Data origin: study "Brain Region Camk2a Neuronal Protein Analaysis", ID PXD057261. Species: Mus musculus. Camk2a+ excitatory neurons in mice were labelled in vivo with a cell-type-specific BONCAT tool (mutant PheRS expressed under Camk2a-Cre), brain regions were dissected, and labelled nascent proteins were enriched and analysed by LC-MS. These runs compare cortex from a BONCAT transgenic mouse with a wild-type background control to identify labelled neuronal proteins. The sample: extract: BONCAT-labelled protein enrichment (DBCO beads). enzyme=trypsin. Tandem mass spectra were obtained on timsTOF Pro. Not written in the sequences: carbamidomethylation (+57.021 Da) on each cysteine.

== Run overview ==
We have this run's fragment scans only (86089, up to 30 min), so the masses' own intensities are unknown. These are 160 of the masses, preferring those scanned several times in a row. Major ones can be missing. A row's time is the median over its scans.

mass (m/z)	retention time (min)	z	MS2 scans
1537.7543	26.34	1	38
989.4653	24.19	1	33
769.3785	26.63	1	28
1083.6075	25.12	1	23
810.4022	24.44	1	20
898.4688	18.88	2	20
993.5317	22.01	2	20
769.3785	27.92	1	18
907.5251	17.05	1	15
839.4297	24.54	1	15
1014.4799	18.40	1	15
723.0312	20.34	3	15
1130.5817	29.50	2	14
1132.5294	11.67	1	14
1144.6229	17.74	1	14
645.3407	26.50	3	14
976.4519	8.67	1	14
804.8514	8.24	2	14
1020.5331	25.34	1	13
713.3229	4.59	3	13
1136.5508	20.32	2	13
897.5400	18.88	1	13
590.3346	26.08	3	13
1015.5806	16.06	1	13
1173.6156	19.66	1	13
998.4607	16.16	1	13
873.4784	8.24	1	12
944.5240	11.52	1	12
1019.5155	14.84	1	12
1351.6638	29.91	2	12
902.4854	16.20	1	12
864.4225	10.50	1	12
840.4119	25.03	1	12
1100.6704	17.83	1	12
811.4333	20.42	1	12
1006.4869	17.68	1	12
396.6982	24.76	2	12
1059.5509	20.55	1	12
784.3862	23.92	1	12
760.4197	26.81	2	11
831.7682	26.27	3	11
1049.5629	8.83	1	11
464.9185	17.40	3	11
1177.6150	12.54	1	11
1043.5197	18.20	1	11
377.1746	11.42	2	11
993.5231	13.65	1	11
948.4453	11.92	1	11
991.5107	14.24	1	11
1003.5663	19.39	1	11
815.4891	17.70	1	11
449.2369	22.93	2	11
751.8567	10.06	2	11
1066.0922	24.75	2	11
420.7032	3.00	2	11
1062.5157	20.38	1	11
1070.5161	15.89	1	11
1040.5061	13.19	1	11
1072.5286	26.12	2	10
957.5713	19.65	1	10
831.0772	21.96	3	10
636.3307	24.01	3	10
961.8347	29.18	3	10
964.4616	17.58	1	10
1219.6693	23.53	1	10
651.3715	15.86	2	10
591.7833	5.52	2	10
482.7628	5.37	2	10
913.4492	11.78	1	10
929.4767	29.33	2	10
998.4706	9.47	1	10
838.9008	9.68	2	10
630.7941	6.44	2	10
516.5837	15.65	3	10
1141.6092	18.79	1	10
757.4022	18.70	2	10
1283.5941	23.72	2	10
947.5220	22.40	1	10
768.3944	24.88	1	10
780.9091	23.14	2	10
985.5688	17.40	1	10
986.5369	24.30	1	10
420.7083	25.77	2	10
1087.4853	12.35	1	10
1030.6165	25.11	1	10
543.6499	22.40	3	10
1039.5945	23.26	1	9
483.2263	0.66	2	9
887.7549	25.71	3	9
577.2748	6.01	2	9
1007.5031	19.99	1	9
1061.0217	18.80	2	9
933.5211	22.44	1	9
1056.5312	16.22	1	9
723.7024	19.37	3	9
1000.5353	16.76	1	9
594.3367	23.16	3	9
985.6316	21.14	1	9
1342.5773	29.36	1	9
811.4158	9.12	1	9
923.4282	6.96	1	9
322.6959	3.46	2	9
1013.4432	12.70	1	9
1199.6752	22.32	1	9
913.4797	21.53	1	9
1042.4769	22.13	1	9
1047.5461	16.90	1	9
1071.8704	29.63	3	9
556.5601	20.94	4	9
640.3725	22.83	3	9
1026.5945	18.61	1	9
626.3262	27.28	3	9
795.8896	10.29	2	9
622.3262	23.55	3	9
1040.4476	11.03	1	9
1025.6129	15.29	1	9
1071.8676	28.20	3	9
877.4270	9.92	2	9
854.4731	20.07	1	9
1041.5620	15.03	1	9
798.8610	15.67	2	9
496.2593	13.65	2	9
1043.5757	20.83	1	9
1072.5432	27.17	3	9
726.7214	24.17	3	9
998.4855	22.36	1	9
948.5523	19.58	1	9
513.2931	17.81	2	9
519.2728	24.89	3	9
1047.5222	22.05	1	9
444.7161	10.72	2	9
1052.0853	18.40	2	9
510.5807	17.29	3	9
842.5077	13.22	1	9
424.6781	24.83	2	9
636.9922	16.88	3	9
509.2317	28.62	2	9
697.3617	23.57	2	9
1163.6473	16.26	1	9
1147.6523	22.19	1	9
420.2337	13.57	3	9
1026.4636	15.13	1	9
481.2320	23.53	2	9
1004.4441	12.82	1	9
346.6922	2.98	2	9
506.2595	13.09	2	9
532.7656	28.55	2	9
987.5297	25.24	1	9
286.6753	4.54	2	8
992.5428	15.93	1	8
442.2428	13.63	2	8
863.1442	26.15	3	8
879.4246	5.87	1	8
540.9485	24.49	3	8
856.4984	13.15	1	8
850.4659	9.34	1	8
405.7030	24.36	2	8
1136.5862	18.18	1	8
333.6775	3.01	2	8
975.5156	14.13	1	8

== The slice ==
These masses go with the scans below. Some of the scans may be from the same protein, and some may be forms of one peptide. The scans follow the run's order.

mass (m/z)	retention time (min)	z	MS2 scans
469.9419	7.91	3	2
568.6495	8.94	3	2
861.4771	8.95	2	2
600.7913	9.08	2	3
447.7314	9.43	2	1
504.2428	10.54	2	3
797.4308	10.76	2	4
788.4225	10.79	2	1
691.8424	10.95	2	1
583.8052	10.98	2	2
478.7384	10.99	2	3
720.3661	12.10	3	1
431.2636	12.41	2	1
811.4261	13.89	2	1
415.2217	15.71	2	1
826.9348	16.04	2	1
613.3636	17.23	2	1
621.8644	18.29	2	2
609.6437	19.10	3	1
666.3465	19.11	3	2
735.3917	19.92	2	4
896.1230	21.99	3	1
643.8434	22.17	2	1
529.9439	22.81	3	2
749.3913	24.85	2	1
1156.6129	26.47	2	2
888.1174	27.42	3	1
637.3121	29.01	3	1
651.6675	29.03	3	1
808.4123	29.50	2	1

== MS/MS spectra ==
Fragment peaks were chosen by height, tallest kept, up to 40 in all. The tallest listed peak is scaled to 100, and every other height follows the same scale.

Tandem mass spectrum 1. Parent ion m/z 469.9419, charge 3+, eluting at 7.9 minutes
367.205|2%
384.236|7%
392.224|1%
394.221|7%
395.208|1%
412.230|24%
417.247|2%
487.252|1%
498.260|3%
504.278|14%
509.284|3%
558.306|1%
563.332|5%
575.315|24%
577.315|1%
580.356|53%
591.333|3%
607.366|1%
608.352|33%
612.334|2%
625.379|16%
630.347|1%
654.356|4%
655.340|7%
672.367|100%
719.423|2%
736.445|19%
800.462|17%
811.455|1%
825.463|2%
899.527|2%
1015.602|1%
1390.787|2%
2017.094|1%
Candidate sequences: {"RAPSPVKPASLER": "99%"}
Fragment matches:
384.236 a(4)
392.224 y(7)-NH3++
394.221 b(4)-H2O
395.208 b(4)-NH3
412.230 b(4)
417.247 y(3)
487.252 y(4)-NH3
504.278 y(4)
509.284 b(5)
575.315 y(5)
580.356 a(6)
608.352 b(6)
654.356 y(6)-H2O
655.340 y(6)-NH3
672.367 y(6)
719.423 b(7)-NH3
736.445 b(7)
800.462 y(7)
899.527 y(8)

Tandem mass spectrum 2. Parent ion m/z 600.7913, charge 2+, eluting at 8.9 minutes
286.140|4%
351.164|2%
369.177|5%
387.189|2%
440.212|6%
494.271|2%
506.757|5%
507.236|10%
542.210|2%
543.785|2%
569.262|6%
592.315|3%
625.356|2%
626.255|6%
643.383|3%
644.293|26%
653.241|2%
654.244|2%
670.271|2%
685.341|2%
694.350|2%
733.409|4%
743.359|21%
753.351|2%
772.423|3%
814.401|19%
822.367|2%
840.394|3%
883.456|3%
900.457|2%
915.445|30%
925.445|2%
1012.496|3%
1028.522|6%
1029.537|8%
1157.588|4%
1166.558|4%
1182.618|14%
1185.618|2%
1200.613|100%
Candidate sequences: {"DGLTAVHCATR": "99%"}
Fragment matches:
286.140 b(3)
369.177 b(4)-H2O
387.189 b(4)
440.212 b(5)-H2O
507.236 y(4)
644.293 y(5)
694.350 b(7)
743.359 y(6)
814.401 y(7)
915.445 y(8)
1028.522 y(9)

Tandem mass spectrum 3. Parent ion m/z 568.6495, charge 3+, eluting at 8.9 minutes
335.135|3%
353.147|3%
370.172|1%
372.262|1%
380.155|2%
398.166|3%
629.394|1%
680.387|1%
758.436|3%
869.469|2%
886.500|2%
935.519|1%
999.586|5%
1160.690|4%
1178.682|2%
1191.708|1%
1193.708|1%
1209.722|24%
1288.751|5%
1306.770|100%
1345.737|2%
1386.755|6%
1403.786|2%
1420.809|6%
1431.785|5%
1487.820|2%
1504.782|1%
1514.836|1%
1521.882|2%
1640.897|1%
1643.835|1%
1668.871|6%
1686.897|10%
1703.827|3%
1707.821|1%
Candidate sequences: {"(pyro)-EATNPPIIQEEKPKK": "65%"}
Fragment matches:
370.172 a(4)
372.262 y(3)
380.155 b(4)-H2O
398.166 b(4)
629.394 y(5)
758.436 y(6)
869.469 y(7)-NH3
886.500 y(7)
999.586 y(8)
1191.708 y(10)-H2O
1209.722 y(10)
1288.751 y(11)-H2O
1306.770 y(11)
1403.786 y(12)-NH3
1420.809 y(12)
1521.882 y(13)

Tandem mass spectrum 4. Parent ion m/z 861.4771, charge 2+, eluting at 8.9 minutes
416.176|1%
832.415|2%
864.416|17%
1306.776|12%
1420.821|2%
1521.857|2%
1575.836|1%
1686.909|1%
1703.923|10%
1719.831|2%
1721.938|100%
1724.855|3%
Candidate sequences: {"EATNPPIIQEEKPKK": "90%"}
Fragment matches:
416.176 b(4)
1306.776 y(11)
1420.821 y(12)
1521.857 y(13)
1575.836 b(14)
1721.938 prec

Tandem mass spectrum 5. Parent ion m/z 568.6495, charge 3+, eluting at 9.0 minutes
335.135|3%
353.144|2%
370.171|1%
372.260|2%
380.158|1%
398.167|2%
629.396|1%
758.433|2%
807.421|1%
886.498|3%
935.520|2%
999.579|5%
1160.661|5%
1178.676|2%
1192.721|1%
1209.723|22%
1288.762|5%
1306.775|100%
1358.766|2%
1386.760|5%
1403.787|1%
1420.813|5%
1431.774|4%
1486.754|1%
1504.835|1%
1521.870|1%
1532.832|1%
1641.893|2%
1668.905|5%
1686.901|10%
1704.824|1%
Compared with scan 4, the neutral mass is about 18.01 Da lighter. Recurring here: that scan's y(11), y(12) and y(13). Shifted by that mass: that scan's b(4) to 398.167.
Candidate sequences: {"(pyro)-EATNPPIIQEEKPKK": "70%"}
Fragment matches:
370.171 a(4)
372.260 y(3)
380.158 b(4)-H2O
398.167 b(4)
629.396 y(5)
758.433 y(6)
886.498 y(7)
999.579 y(8)
1209.723 y(10)
1288.762 y(11)-H2O
1306.775 y(11)
1403.787 y(12)-NH3
1420.813 y(12)
1504.835 y(13)-NH3
1521.870 y(13)

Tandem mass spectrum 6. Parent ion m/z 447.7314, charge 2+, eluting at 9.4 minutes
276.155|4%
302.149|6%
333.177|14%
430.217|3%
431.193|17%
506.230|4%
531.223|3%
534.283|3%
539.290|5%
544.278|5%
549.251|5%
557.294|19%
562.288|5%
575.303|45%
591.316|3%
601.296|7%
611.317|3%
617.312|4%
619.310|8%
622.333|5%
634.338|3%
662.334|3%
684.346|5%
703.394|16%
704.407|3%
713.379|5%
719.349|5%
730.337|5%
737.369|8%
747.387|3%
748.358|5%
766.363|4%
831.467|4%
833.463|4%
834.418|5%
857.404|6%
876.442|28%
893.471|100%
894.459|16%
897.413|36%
Candidate sequences: {"(fo)-YKELGEK": "80%"}
Fragment matches:
276.155 y(2)
302.149 b(2)-H2O
333.177 y(3)
431.193 b(3)-H2O
544.278 b(4)-H2O
557.294 y(5)-H2O
562.288 b(4)
575.303 y(5)
591.316 a(5)
601.296 b(5)-H2O
619.310 b(5)
703.394 y(6)
730.337 b(6)-H2O
748.358 b(6)
894.459 prec

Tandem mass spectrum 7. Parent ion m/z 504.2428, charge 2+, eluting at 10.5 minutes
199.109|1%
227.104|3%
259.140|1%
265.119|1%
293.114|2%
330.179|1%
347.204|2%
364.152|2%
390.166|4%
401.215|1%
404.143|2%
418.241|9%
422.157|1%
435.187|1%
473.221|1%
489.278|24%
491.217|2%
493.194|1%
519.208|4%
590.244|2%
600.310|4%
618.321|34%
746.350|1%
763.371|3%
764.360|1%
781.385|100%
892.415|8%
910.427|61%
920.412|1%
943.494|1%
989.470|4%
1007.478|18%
Candidate sequences: {"PEYEAAATR": "99%"}
Fragment matches:
199.109 a(2)
227.104 b(2)
259.140 y(2)-NH3
265.119 internal-EY-CO
293.114 internal-EY
330.179 y(3)-NH3
347.204 y(3)
364.152 internal-YEA
390.166 b(3)
401.215 y(4)-NH3
404.143 internal-EYE-H2O
418.241 y(4)
422.157 internal-EYE
435.187 internal-YEAA
489.278 y(5)
491.217 a(4)
493.194 internal-EYEA
519.208 b(4)
590.244 b(5)
600.310 y(6)-H2O
618.321 y(6)
763.371 y(7)-H2O
764.360 y(7)-NH3
781.385 y(7)
892.415 y(8)-H2O
910.427 y(8)
1007.478 prec

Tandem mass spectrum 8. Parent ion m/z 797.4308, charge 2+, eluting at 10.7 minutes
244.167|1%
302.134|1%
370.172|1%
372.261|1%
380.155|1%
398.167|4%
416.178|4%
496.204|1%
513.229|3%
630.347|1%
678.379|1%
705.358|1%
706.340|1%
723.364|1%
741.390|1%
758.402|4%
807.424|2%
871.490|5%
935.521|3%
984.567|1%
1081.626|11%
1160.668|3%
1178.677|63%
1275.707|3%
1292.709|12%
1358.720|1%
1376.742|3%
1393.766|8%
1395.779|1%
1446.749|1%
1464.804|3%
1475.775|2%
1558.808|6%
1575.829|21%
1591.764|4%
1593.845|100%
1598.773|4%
Relative to scan 4, the neutral mass is about 128.09 Da lighter. The peaks in common include that scan's b(4). Moved by the same mass: that scan's y(11) to 1178.677 (y(10) here), y(12) to 1292.709 (y(11) here), y(13) to 1393.766 (y(12) here).
Candidate sequences: {"EATNPPIIQEEKPK": "99%"}
Fragment matches:
244.167 y(2)
302.134 b(3)
372.261 y(3)
398.167 b(4)-H2O
416.178 b(4)
496.204 b(5)-NH3
513.229 b(5)
630.347 y(5)
678.379 internal-PPIIQE
705.358 b(7)-H2O
706.340 b(7)-NH3
723.364 b(7)
758.402 y(6)
871.490 y(7)
984.567 y(8)
1081.626 y(9)
1160.668 y(10)-H2O
1178.677 y(10)
1275.707 y(11)-NH3
1292.709 y(11)
1376.742 y(12)-NH3
1393.766 y(12)
1464.804 y(13)
1593.845 prec

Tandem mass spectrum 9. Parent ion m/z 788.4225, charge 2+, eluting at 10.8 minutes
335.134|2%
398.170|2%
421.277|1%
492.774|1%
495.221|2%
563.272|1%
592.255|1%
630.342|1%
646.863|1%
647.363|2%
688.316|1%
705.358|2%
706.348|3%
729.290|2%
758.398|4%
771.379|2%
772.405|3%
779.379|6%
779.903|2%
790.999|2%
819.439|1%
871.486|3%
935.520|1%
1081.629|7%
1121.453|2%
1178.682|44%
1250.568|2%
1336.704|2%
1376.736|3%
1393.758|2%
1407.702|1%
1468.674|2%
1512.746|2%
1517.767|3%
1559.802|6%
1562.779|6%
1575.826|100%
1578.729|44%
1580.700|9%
Compared with scan 8, the neutral mass is about 18.02 Da lighter. The peaks in common include scan 8's y(5), y(6), y(7), y(9), y(10) and y(12). Shifted by that mass: that scan's b(4) to 398.170, b(5) to 495.221, b(7) to 705.358.
Candidate sequences: {"(pyro)-EATNPPIIQEEKPK": "55%"}
Fragment matches:
398.170 b(4)
495.221 b(5)
630.342 y(5)
646.863 y(11)++
705.358 b(7)
758.398 y(6)
779.903 prec-NH3++
871.486 y(7)
1081.629 y(9)
1178.682 y(10)
1376.736 y(12)-NH3
1393.758 y(12)

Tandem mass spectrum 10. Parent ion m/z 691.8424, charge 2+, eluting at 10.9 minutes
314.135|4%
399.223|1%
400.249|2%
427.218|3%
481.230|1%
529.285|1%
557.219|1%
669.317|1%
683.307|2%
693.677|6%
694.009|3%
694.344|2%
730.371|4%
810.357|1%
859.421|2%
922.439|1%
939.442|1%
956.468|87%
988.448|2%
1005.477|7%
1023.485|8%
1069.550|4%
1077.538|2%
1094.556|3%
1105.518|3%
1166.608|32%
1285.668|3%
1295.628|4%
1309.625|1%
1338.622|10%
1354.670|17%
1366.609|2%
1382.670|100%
Candidate sequences: {"SEPIPESNEGPVK": "99%"}
Fragment matches:
314.135 b(3)
399.223 a(4)
400.249 y(4)
427.218 b(4)
557.219 internal-PESNE
730.371 y(7)
859.421 y(8)
939.442 y(9)-NH3
956.468 y(9)
1069.550 y(10)
1166.608 y(11)
1295.628 y(12)
1382.670 prec

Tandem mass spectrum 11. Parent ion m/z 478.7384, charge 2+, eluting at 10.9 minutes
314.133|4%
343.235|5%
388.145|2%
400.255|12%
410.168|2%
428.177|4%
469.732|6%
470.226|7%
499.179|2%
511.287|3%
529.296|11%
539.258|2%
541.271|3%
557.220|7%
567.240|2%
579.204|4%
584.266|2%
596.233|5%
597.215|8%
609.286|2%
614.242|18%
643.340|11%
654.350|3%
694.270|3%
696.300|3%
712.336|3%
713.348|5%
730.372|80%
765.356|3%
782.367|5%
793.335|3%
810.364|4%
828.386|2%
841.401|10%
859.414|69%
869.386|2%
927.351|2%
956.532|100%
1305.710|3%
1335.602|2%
Relative to scan 10, the neutral mass is about 426.21 Da lighter. Shared peaks include scan 10's y(4), y(7) and y(8). Moved by the same mass: scan 10's y(10) to 643.340 (y(6) here).
Candidate sequences: {"PESNEGPVK": "99%"}
Fragment matches:
314.133 b(3)
343.235 y(3)
388.145 internal-SNEG
400.255 y(4)
410.168 b(4)-H2O
428.177 b(4)
469.732 prec-H2O++
470.226 prec-NH3++
511.287 y(5)-H2O
529.296 y(5)
557.220 b(5)
596.233 b(6)-H2O
597.215 b(6)-NH3
614.242 b(6)
643.340 y(6)
694.270 b(7)-NH3
713.348 y(7)-NH3
730.372 y(7)
782.367 a(8)
793.335 b(8)-NH3
810.364 b(8)
841.401 y(8)-H2O
859.414 y(8)

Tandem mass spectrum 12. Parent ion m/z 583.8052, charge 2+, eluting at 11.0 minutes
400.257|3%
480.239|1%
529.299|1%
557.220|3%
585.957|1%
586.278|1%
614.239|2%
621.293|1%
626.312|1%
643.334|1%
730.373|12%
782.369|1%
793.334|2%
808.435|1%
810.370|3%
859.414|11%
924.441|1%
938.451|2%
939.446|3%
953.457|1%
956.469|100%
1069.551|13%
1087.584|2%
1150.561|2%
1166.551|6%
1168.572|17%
Compared with scan 11, this peptide measures about 210.13 Da heavier. Shared peaks include scan 11's y(4), y(5), y(6), y(7) and y(8).
Candidate sequences: {"PIPESNEGPVK": "99%"}
Fragment matches:
400.257 y(4)
529.299 y(5)
557.220 internal-PESNE
614.239 internal-PESNEG
621.293 b(6)-NH3
626.312 y(6)-NH3
643.334 y(6)
730.373 y(7)
859.414 y(8)
938.451 y(9)-H2O
939.446 y(9)-NH3
956.469 y(9)
1069.551 y(10)

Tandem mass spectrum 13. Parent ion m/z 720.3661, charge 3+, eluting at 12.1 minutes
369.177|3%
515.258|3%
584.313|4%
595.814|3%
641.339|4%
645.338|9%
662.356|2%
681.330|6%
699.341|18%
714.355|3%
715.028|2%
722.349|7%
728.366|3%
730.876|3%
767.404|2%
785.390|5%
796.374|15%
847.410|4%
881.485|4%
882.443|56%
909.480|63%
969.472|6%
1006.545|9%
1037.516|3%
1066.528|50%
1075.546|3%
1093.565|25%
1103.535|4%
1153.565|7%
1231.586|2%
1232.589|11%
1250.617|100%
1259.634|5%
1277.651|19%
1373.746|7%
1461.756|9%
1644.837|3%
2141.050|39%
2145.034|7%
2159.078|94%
Candidate sequences: {"SRSPSPSPLPSPSPGSGPSAGPR": "99%"}
Fragment matches:
369.177 internal-SPSP
515.258 b(5)
584.313 y(6)
595.814 b(12)++
641.339 y(7)
681.330 b(7)-H2O
699.341 b(7)
714.355 prec-H2O+++
728.366 y(8)
730.876 y(16)++
785.390 y(9)
881.485 a(9)
882.443 y(10)
909.480 b(9)
969.472 y(11)
1006.545 b(10)
1066.528 y(12)
1075.546 b(11)-H2O
1093.565 b(11)
1153.565 y(13)
1232.589 y(14)-H2O
1250.617 y(14)
1259.634 b(13)-H2O
1277.651 b(13)
1644.837 y(18)
2159.078 prec

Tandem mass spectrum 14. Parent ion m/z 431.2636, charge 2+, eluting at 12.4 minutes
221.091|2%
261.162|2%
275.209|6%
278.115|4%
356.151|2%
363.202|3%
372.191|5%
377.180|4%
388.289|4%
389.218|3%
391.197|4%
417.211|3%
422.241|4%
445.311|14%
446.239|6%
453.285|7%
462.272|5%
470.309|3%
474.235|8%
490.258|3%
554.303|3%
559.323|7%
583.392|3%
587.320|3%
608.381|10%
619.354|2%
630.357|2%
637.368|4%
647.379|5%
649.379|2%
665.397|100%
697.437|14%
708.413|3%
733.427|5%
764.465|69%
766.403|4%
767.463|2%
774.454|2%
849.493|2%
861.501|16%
Candidate sequences: {"PVGYGIKK": "99%"}
Fragment matches:
221.091 internal-GY
275.209 y(2)
278.115 internal-GYG
377.180 internal-VGYG
388.289 y(3)
389.218 a(4)
391.197 internal-GYGI
417.211 b(4)
445.311 y(4)
446.239 a(5)
462.272 internal-YGIK
474.235 b(5)
559.323 a(6)
587.320 b(6)
608.381 y(5)
665.397 y(6)
764.465 y(7)

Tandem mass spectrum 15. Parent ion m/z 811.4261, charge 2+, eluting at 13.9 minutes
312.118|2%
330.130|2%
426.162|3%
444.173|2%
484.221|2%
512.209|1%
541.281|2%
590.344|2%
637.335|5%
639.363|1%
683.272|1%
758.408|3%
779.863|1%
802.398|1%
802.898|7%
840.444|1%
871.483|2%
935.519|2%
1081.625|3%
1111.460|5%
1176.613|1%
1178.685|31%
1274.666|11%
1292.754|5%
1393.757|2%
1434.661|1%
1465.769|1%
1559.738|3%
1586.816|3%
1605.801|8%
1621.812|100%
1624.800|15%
Candidate sequences: {"(fo)-EATNPPIIQEEKPK": "35%"}
Fragment matches:
312.118 b(3)-H2O
330.130 b(3)
426.162 b(4)-H2O
444.173 b(4)
758.408 y(6)
802.898 prec-NH3++
871.483 y(7)
1081.625 y(9)
1178.685 y(10)
1393.757 y(12)

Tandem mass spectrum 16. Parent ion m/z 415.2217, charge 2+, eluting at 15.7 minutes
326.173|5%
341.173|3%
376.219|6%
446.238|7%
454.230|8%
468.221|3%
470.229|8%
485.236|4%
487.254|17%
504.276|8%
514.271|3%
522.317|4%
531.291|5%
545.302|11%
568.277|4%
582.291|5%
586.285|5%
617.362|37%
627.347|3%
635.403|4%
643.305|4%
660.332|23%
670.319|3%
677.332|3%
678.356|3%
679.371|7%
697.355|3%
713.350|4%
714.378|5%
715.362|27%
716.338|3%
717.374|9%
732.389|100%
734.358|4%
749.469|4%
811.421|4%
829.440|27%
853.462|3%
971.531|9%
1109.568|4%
Candidate sequences: {"PDLQQTK": "99%"}
Fragment matches:
326.173 b(3)
376.219 y(3)
454.230 b(4)
485.236 internal-DLQQ
487.254 y(4)-NH3
504.276 y(4)
582.291 b(5)
617.362 y(5)
714.378 y(6)-H2O
715.362 y(6)-NH3
732.389 y(6)
829.440 prec

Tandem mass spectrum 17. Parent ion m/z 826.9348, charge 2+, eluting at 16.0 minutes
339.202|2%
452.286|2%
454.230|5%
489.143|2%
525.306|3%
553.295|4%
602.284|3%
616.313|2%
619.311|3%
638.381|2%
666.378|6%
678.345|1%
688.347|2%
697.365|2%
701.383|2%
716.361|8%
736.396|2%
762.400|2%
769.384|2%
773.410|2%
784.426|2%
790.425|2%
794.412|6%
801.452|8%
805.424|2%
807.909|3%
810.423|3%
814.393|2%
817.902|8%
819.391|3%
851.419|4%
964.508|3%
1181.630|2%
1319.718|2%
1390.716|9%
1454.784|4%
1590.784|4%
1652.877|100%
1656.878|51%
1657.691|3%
Candidate sequences: {"VYAQNLIDDKQFAK": "90%"}
Fragment matches:
736.396 y(6)
784.426 b(7)-H2O
851.419 y(7)
964.508 y(8)
1319.718 y(11)
1390.716 y(12)

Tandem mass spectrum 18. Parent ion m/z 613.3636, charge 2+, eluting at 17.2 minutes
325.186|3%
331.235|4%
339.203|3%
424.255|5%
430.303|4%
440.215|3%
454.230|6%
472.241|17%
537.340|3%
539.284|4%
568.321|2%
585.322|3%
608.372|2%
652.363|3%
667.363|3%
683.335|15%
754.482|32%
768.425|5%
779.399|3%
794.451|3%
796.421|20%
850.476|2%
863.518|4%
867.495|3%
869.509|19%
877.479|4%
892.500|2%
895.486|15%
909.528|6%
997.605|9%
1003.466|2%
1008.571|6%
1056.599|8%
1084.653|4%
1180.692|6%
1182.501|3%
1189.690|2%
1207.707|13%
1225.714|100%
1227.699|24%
Candidate sequences: {"(fo)-LSKDPNIVIAK": "85%"}
Fragment matches:
325.186 internal-PNI
331.235 y(3)
339.203 b(3)-H2O
424.255 internal-PNIV
430.303 y(4)
440.215 internal-DPNI
454.230 b(4)-H2O
472.241 b(4)
537.340 internal-PNIVI
683.335 b(6)
754.482 y(7)
768.425 a(7)
779.399 b(7)-NH3
796.421 b(7)
867.495 a(8)
869.509 y(8)
877.479 b(8)-H2O
895.486 b(8)
997.605 y(9)
1008.571 b(9)
1225.714 prec

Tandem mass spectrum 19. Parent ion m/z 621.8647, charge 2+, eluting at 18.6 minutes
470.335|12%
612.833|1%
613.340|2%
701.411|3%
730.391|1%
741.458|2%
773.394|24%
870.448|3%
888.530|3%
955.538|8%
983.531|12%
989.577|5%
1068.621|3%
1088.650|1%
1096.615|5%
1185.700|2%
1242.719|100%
Candidate sequences: {"GPVTFRDPLLK": "99%"}
Fragment matches:
470.335 y(4)
741.458 y(6)
773.394 b(7)
870.448 b(8)
888.530 y(7)
955.538 a(9)
983.531 b(9)
989.577 y(8)
1068.621 a(10)
1088.650 y(9)
1096.615 b(10)
1185.700 y(10)
1242.719 prec

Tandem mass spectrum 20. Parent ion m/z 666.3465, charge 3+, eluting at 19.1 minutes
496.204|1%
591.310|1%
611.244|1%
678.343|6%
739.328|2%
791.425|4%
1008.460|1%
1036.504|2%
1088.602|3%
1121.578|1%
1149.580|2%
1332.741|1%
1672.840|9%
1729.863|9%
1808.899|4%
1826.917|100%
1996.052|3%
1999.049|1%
Candidate sequences: {"GLPGPEDDKPTVISELSSR": "90%"}
Fragment matches:
496.204 internal-PGPED
591.310 y(5)
678.343 y(6)
791.425 y(7)
1088.602 y(10)
1672.840 y(15)
1729.863 y(16)
1808.899 y(17)-H2O
1826.917 y(17)

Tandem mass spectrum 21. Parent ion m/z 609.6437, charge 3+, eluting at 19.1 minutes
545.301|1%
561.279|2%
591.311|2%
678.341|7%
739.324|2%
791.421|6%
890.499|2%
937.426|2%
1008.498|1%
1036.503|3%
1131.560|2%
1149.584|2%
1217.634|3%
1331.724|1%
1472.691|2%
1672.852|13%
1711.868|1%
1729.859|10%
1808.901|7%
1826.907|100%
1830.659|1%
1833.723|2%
Compared with scan 20, the neutral mass is about 170.11 Da lighter. Recurring here: that scan's y(5), y(6), y(7), y(15) and y(16).
Candidate sequences: {"PGPEDDKPTVISELSSR": "99%"}
Fragment matches:
591.311 y(5)
678.341 y(6)
739.324 b(7)
791.421 y(7)
890.499 y(8)
937.426 b(9)
1008.498 a(10)
1036.503 b(10)
1131.560 b(11)-H2O
1149.584 b(11)
1331.724 y(12)
1672.852 y(15)
1711.868 y(16)-H2O
1729.859 y(16)
1826.907 prec

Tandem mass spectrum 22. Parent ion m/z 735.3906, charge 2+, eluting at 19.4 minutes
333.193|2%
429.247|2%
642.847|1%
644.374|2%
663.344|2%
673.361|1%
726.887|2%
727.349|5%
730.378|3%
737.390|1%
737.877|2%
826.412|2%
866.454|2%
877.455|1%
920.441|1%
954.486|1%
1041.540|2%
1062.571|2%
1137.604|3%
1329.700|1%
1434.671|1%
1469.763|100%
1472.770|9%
Candidate sequences: {"KGFPTIYFSPANK": "90%"}
Fragment matches:
333.193 b(3)
429.247 y(4)
642.847 y(11)++
644.374 b(6)
663.344 y(6)
726.887 prec-NH3++
826.412 y(7)
1041.540 b(9)
1137.604 y(10)

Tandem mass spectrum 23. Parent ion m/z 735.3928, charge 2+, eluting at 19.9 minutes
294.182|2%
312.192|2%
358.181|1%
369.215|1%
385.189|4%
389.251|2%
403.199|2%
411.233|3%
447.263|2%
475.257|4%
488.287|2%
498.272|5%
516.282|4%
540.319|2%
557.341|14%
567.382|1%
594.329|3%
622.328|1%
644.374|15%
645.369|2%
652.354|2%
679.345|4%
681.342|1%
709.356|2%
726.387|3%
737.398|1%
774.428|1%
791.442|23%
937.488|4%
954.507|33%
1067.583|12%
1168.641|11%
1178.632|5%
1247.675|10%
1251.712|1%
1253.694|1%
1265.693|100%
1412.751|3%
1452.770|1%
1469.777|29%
Candidate sequences: {"GFPTIYFSPANKK": "99%"}
Fragment matches:
294.182 internal-PTI-H2O
312.192 internal-PTI
385.189 b(4)-H2O
389.251 y(3)
403.199 b(4)
411.233 internal-PANK
475.257 internal-PTIY
488.287 a(5)
498.272 b(5)-H2O
516.282 b(5)
540.319 y(5)-NH3
557.341 y(5)
622.328 internal-PTIYF
644.374 y(6)
679.345 b(6)
709.356 internal-PTIYFS
726.387 prec-H2O++
791.442 y(7)
937.488 y(8)-NH3
954.507 y(8)
1067.583 y(9)
1168.641 y(10)
1247.675 y(11)-H2O
1265.693 y(11)
1412.751 y(12)
1469.777 prec

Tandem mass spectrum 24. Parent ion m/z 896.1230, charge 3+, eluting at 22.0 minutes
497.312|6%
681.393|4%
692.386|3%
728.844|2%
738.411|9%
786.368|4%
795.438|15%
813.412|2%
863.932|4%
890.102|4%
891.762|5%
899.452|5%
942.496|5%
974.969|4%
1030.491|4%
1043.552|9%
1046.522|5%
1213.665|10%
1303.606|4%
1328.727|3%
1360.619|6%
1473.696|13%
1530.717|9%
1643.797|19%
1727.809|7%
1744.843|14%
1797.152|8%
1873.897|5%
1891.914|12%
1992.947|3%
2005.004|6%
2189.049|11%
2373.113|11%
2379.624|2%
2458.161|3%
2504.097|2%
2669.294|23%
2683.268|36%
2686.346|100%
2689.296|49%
Candidate sequences: {"GPRPGSLDYSSGEGLGLTFGGPSPGPVK": "90%"}
Fragment matches:
497.312 y(5)
681.393 y(7)
692.386 y(15)++
728.844 b(15)-NH3++
738.411 y(8)
795.438 y(9)
813.412 b(17)-H2O++
863.932 b(18)-H2O++
890.102 prec-H2O+++
942.496 y(10)
974.969 b(20)++
1030.491 b(10)
1043.552 y(11)
1213.665 y(13)
1303.606 b(13)
1360.619 b(14)
1473.696 b(15)
1530.717 b(16)
1643.797 b(17)
1727.809 b(18)-NH3
1744.843 b(18)
1873.897 b(19)-H2O
1891.914 b(19)
2686.346 prec

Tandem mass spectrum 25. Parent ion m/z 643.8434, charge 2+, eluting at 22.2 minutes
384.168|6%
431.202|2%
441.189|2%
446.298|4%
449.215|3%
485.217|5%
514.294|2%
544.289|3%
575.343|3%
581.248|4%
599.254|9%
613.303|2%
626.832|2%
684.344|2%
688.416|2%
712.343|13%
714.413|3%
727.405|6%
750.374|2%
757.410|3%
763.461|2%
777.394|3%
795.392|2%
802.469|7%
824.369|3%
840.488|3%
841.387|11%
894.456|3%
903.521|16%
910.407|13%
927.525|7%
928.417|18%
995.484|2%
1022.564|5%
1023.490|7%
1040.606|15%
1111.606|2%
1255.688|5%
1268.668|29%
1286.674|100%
Candidate sequences: {"(fo)-FAHTNIESLVK": "90%"}
Fragment matches:
384.168 b(3)
446.298 y(4)
485.217 b(4)
575.343 y(5)
581.248 b(5)-H2O
599.254 b(5)
684.344 a(6)
688.416 y(6)
712.343 b(6)
802.469 y(7)
824.369 b(7)-NH3
841.387 b(7)
903.521 y(8)
910.407 b(8)-H2O
928.417 b(8)
1022.564 y(9)-H2O
1023.490 b(9)-H2O
1111.606 y(10)
1286.674 prec

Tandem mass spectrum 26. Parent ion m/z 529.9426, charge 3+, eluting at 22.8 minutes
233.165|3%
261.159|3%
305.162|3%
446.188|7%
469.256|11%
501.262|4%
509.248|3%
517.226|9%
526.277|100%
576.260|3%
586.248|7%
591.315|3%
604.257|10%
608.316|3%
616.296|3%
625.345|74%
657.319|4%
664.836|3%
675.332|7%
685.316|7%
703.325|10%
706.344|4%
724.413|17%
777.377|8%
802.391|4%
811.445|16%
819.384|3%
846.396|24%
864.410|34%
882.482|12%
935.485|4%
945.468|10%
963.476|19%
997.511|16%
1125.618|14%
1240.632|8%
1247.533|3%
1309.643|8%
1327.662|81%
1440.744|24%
Candidate sequences: {"FISDKDASVVGFFR": "99%"}
Fragment matches:
233.165 a(2)
261.159 b(2)
305.162 y(2)-NH3
446.188 internal-SDKD
469.256 y(3)
509.248 y(4)-NH3
526.277 y(4)
591.315 b(5)
608.316 y(5)-NH3
625.345 y(5)
706.344 b(6)
724.413 y(6)
777.377 b(7)
811.445 y(7)
846.396 b(8)-H2O
864.410 b(8)
882.482 y(8)
935.485 a(9)
945.468 b(9)-H2O
963.476 b(9)
997.511 y(9)
1240.632 y(11)
1309.643 y(12)-H2O
1327.662 y(12)
1440.744 y(13)

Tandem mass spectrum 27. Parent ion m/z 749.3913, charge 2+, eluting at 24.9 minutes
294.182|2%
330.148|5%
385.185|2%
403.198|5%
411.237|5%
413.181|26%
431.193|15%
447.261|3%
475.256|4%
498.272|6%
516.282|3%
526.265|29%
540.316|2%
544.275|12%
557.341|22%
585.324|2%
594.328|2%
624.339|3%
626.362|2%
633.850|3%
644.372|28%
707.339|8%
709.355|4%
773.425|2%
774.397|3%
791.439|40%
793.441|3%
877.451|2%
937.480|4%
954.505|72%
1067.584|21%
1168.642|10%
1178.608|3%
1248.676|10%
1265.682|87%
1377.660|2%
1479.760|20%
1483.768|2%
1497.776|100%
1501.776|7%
Against scan 23, the neutral mass is about 28.00 Da heavier. The peaks in common include that scan's y(5), y(6), y(7), y(8), y(9), y(10) and y(11). Shifted by that mass: scan 23's b(4) to 431.193, b(5) to 544.275, b(6) to 707.339.
Candidate sequences: {"(fo)-GFPTIYFSPANKK": "90%"}
Fragment matches:
330.148 b(3)
403.198 a(4)
411.237 internal-PANK
413.181 b(4)-H2O
431.193 b(4)
475.256 internal-PTIY
516.282 a(5)
526.265 b(5)-H2O
540.316 y(5)-NH3
544.275 b(5)
557.341 y(5)
624.339 y(11)-H2O++
626.362 y(6)-H2O
644.372 y(6)
707.339 b(6)
709.355 internal-PTIYFS
773.425 y(7)-H2O
791.439 y(7)
937.480 y(8)-NH3
954.505 y(8)
1067.584 y(9)
1168.642 y(10)
1248.676 y(11)-NH3
1265.682 y(11)
1497.776 prec

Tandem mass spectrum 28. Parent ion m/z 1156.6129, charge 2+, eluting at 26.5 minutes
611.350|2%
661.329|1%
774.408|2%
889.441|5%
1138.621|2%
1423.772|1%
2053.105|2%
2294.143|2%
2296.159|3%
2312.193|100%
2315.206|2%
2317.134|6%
Candidate sequences: {"LGAGAAGLYDPSTPLGPLPYPER": "60%"}
Fragment matches:
611.350 b(8)
661.329 y(5)
774.408 b(9)
889.441 b(10)
1138.621 y(10)
2312.193 prec

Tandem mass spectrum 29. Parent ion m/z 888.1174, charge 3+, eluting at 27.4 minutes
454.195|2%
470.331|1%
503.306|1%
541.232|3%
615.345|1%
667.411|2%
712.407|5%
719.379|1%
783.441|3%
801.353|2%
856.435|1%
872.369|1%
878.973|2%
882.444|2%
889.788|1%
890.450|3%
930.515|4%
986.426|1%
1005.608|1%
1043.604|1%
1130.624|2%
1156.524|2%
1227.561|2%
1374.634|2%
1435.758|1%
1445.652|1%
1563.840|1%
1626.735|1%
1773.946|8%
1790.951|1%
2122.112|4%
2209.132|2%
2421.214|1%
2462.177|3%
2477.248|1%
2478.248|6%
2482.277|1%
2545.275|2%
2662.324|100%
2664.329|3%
Candidate sequences: {"PSGPDSPYANLGAFSASLFAPSKPQR": "99%"}
Fragment matches:
454.195 b(5)
541.232 b(6)
712.407 y(6)
783.441 y(7)
801.353 b(8)
872.369 b(9)
882.444 prec-NH3+++
930.515 y(8)
986.426 b(10)
1043.604 y(9)
1130.624 y(10)
1156.524 b(12)
1227.561 b(13)
1374.634 b(14)
1435.758 y(13)
1563.840 y(15)
1773.946 y(17)-NH3
1790.951 y(17)
2122.112 y(20)
2209.132 y(21)
2421.214 y(23)
2478.248 y(24)
2662.324 prec

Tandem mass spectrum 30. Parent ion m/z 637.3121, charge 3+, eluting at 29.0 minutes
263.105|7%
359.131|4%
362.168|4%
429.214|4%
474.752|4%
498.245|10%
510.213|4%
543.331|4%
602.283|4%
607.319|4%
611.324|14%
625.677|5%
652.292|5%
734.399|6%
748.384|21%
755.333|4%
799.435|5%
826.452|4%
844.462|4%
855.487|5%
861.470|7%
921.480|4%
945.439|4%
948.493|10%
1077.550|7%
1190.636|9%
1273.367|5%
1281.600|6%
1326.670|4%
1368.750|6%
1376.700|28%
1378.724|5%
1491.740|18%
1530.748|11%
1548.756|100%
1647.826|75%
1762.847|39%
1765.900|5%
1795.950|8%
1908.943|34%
Candidate sequences: {"FDVGDWLESIHLGEHR": "99%"}
Fragment matches:
263.105 b(2)
362.168 b(3)
429.214 internal-WLE
474.752 y(8)++
498.245 y(4)
611.324 y(5)
748.384 y(6)
861.470 y(7)
948.493 y(8)
1077.550 y(9)
1190.636 y(10)
1281.600 b(11)-H2O
1376.700 y(11)
1491.740 y(12)
1530.748 y(13)-H2O
1548.756 y(13)
1647.826 y(14)
1762.847 y(15)

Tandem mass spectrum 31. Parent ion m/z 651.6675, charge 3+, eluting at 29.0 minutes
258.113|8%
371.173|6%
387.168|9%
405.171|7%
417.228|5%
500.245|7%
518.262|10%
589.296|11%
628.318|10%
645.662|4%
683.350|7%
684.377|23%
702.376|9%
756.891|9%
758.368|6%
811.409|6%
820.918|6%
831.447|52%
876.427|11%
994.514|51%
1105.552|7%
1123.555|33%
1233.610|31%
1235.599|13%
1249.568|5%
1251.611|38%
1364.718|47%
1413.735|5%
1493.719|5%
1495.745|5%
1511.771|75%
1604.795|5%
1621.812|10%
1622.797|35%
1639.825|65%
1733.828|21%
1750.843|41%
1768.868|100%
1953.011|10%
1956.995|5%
Candidate sequences: {"ALEQFLQEYFD(-h2o)GNLKR": "80%"}
Fragment matches:
518.262 internal-LEQF
589.296 b(5)
645.662 prec-H2O+++
684.377 y(6)
702.376 b(6)
811.409 y(13)-H2O++
831.447 y(7)
876.427 y(14)-NH3++
994.514 y(8)
1105.552 y(9)-H2O
1123.555 y(9)
1233.610 y(10)-H2O
1251.611 y(10)
1511.771 y(12)
1621.812 y(13)-H2O
1622.797 y(13)-NH3
1639.825 y(13)
1750.843 y(14)-H2O
1768.868 y(14)

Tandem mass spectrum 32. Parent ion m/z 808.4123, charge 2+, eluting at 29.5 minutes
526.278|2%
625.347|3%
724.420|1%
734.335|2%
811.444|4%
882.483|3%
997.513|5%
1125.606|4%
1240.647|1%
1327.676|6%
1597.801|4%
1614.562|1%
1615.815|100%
Against scan 26, the neutral mass is about 28.00 Da heavier. Shared peaks include scan 26's y(4), y(5), y(6), y(7), y(8), y(9), y(11) and y(12). Shifted by that mass: that scan's b(6) to 734.335.
Candidate sequences: {"(fo)-FISDKDASVVGFFR": "85%"}
Fragment matches:
526.278 y(4)
625.347 y(5)
724.420 y(6)
734.335 b(6)
811.444 y(7)
882.483 y(8)
997.513 y(9)
1125.606 y(10)
1240.647 y(11)
1327.676 y(12)
1615.815 prec

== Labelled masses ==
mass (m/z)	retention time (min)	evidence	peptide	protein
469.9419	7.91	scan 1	RAPSPVKPASLER	Shank3
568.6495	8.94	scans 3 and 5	(pyro)-EATNPPIIQEEKPKK (uncertain)	Pdia3, if the peptide is right
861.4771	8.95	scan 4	EATNPPIIQEEKPKK	Pdia3
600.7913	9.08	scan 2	DGLTAVHCATR	Shank3
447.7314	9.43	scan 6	(fo)-YKELGEK (uncertain)	Pdia3, if the peptide is right
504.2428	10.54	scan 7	PEYEAAATR	Pdia3
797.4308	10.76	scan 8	EATNPPIIQEEKPK	Pdia3
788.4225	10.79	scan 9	(pyro)-EATNPPIIQEEKPK (uncertain)	Pdia3, if the peptide is right
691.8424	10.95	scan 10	SEPIPESNEGPVK	Pdia3
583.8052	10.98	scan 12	PIPESNEGPVK	Pdia3
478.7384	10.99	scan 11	PESNEGPVK	Pdia3
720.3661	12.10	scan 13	SRSPSPSPLPSPSPGSGPSAGPR	Shank3
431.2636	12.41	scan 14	PVGYGIKK	Eef1b
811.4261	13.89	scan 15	(fo)-EATNPPIIQEEKPK (only a guess)	Pdia3, if the peptide is right
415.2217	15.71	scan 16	PDLQQTK	Shank3
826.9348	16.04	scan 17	VYAQNLIDDKQFAK	Shank3
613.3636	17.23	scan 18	(fo)-LSKDPNIVIAK	Pdia3
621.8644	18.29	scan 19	GPVTFRDPLLK	Shank3
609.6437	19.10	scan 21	PGPEDDKPTVISELSSR	Shank3
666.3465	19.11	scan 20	GLPGPEDDKPTVISELSSR	Shank3
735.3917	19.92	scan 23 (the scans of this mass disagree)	GFPTIYFSPANKK	Pdia3
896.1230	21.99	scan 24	GPRPGSLDYSSGEGLGLTFGGPSPGPVK	Shank3
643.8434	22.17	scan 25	(fo)-FAHTNIESLVK	Pdia3
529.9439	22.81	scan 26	FISDKDASVVGFFR	Pdia3
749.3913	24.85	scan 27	(fo)-GFPTIYFSPANKK	Pdia3
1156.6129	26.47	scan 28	LGAGAAGLYDPSTPLGPLPYPER (uncertain)	Shank3, if the peptide is right
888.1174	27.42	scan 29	PSGPDSPYANLGAFSASLFAPSKPQR	Shank3
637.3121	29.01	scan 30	FDVGDWLESIHLGEHR	Shank3
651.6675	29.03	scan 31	ALEQFLQEYFD(-h2o)GNLKR (uncertain)	Pdia3, if the peptide is right
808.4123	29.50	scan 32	(fo)-FISDKDASVVGFFR	Pdia3

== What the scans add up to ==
- Scans 1, 2, 13, 16, 17, 19, 20, 21, 24, 29 and 30: 11 peptides of SH3 and multiple ankyrin repeat domains protein 3 (Shank3, Q4ACU6). These scans cover residues 16-22, 96-109, 182-192, 923-948, 990-1017, 1425-1435, 1482-1500, 1574-1586, 1634-1656 and 1670-1685 of its 1730 residues. Scan 28 may belong here too.
- Scans 4, 7, 8, 10, 11, 12, 18, 22, 23, 25, 26, 27 and 32: 11 peptides of Protein disulfide-isomerase A3 (Pdia3, P27773). These scans cover residues 65-73, 148-161, 184-194, 367-379, 423-433, 448-461 and 483-497 of its 505 residues. Scans 3, 5, 6, 9, 15 and 31 may belong here too.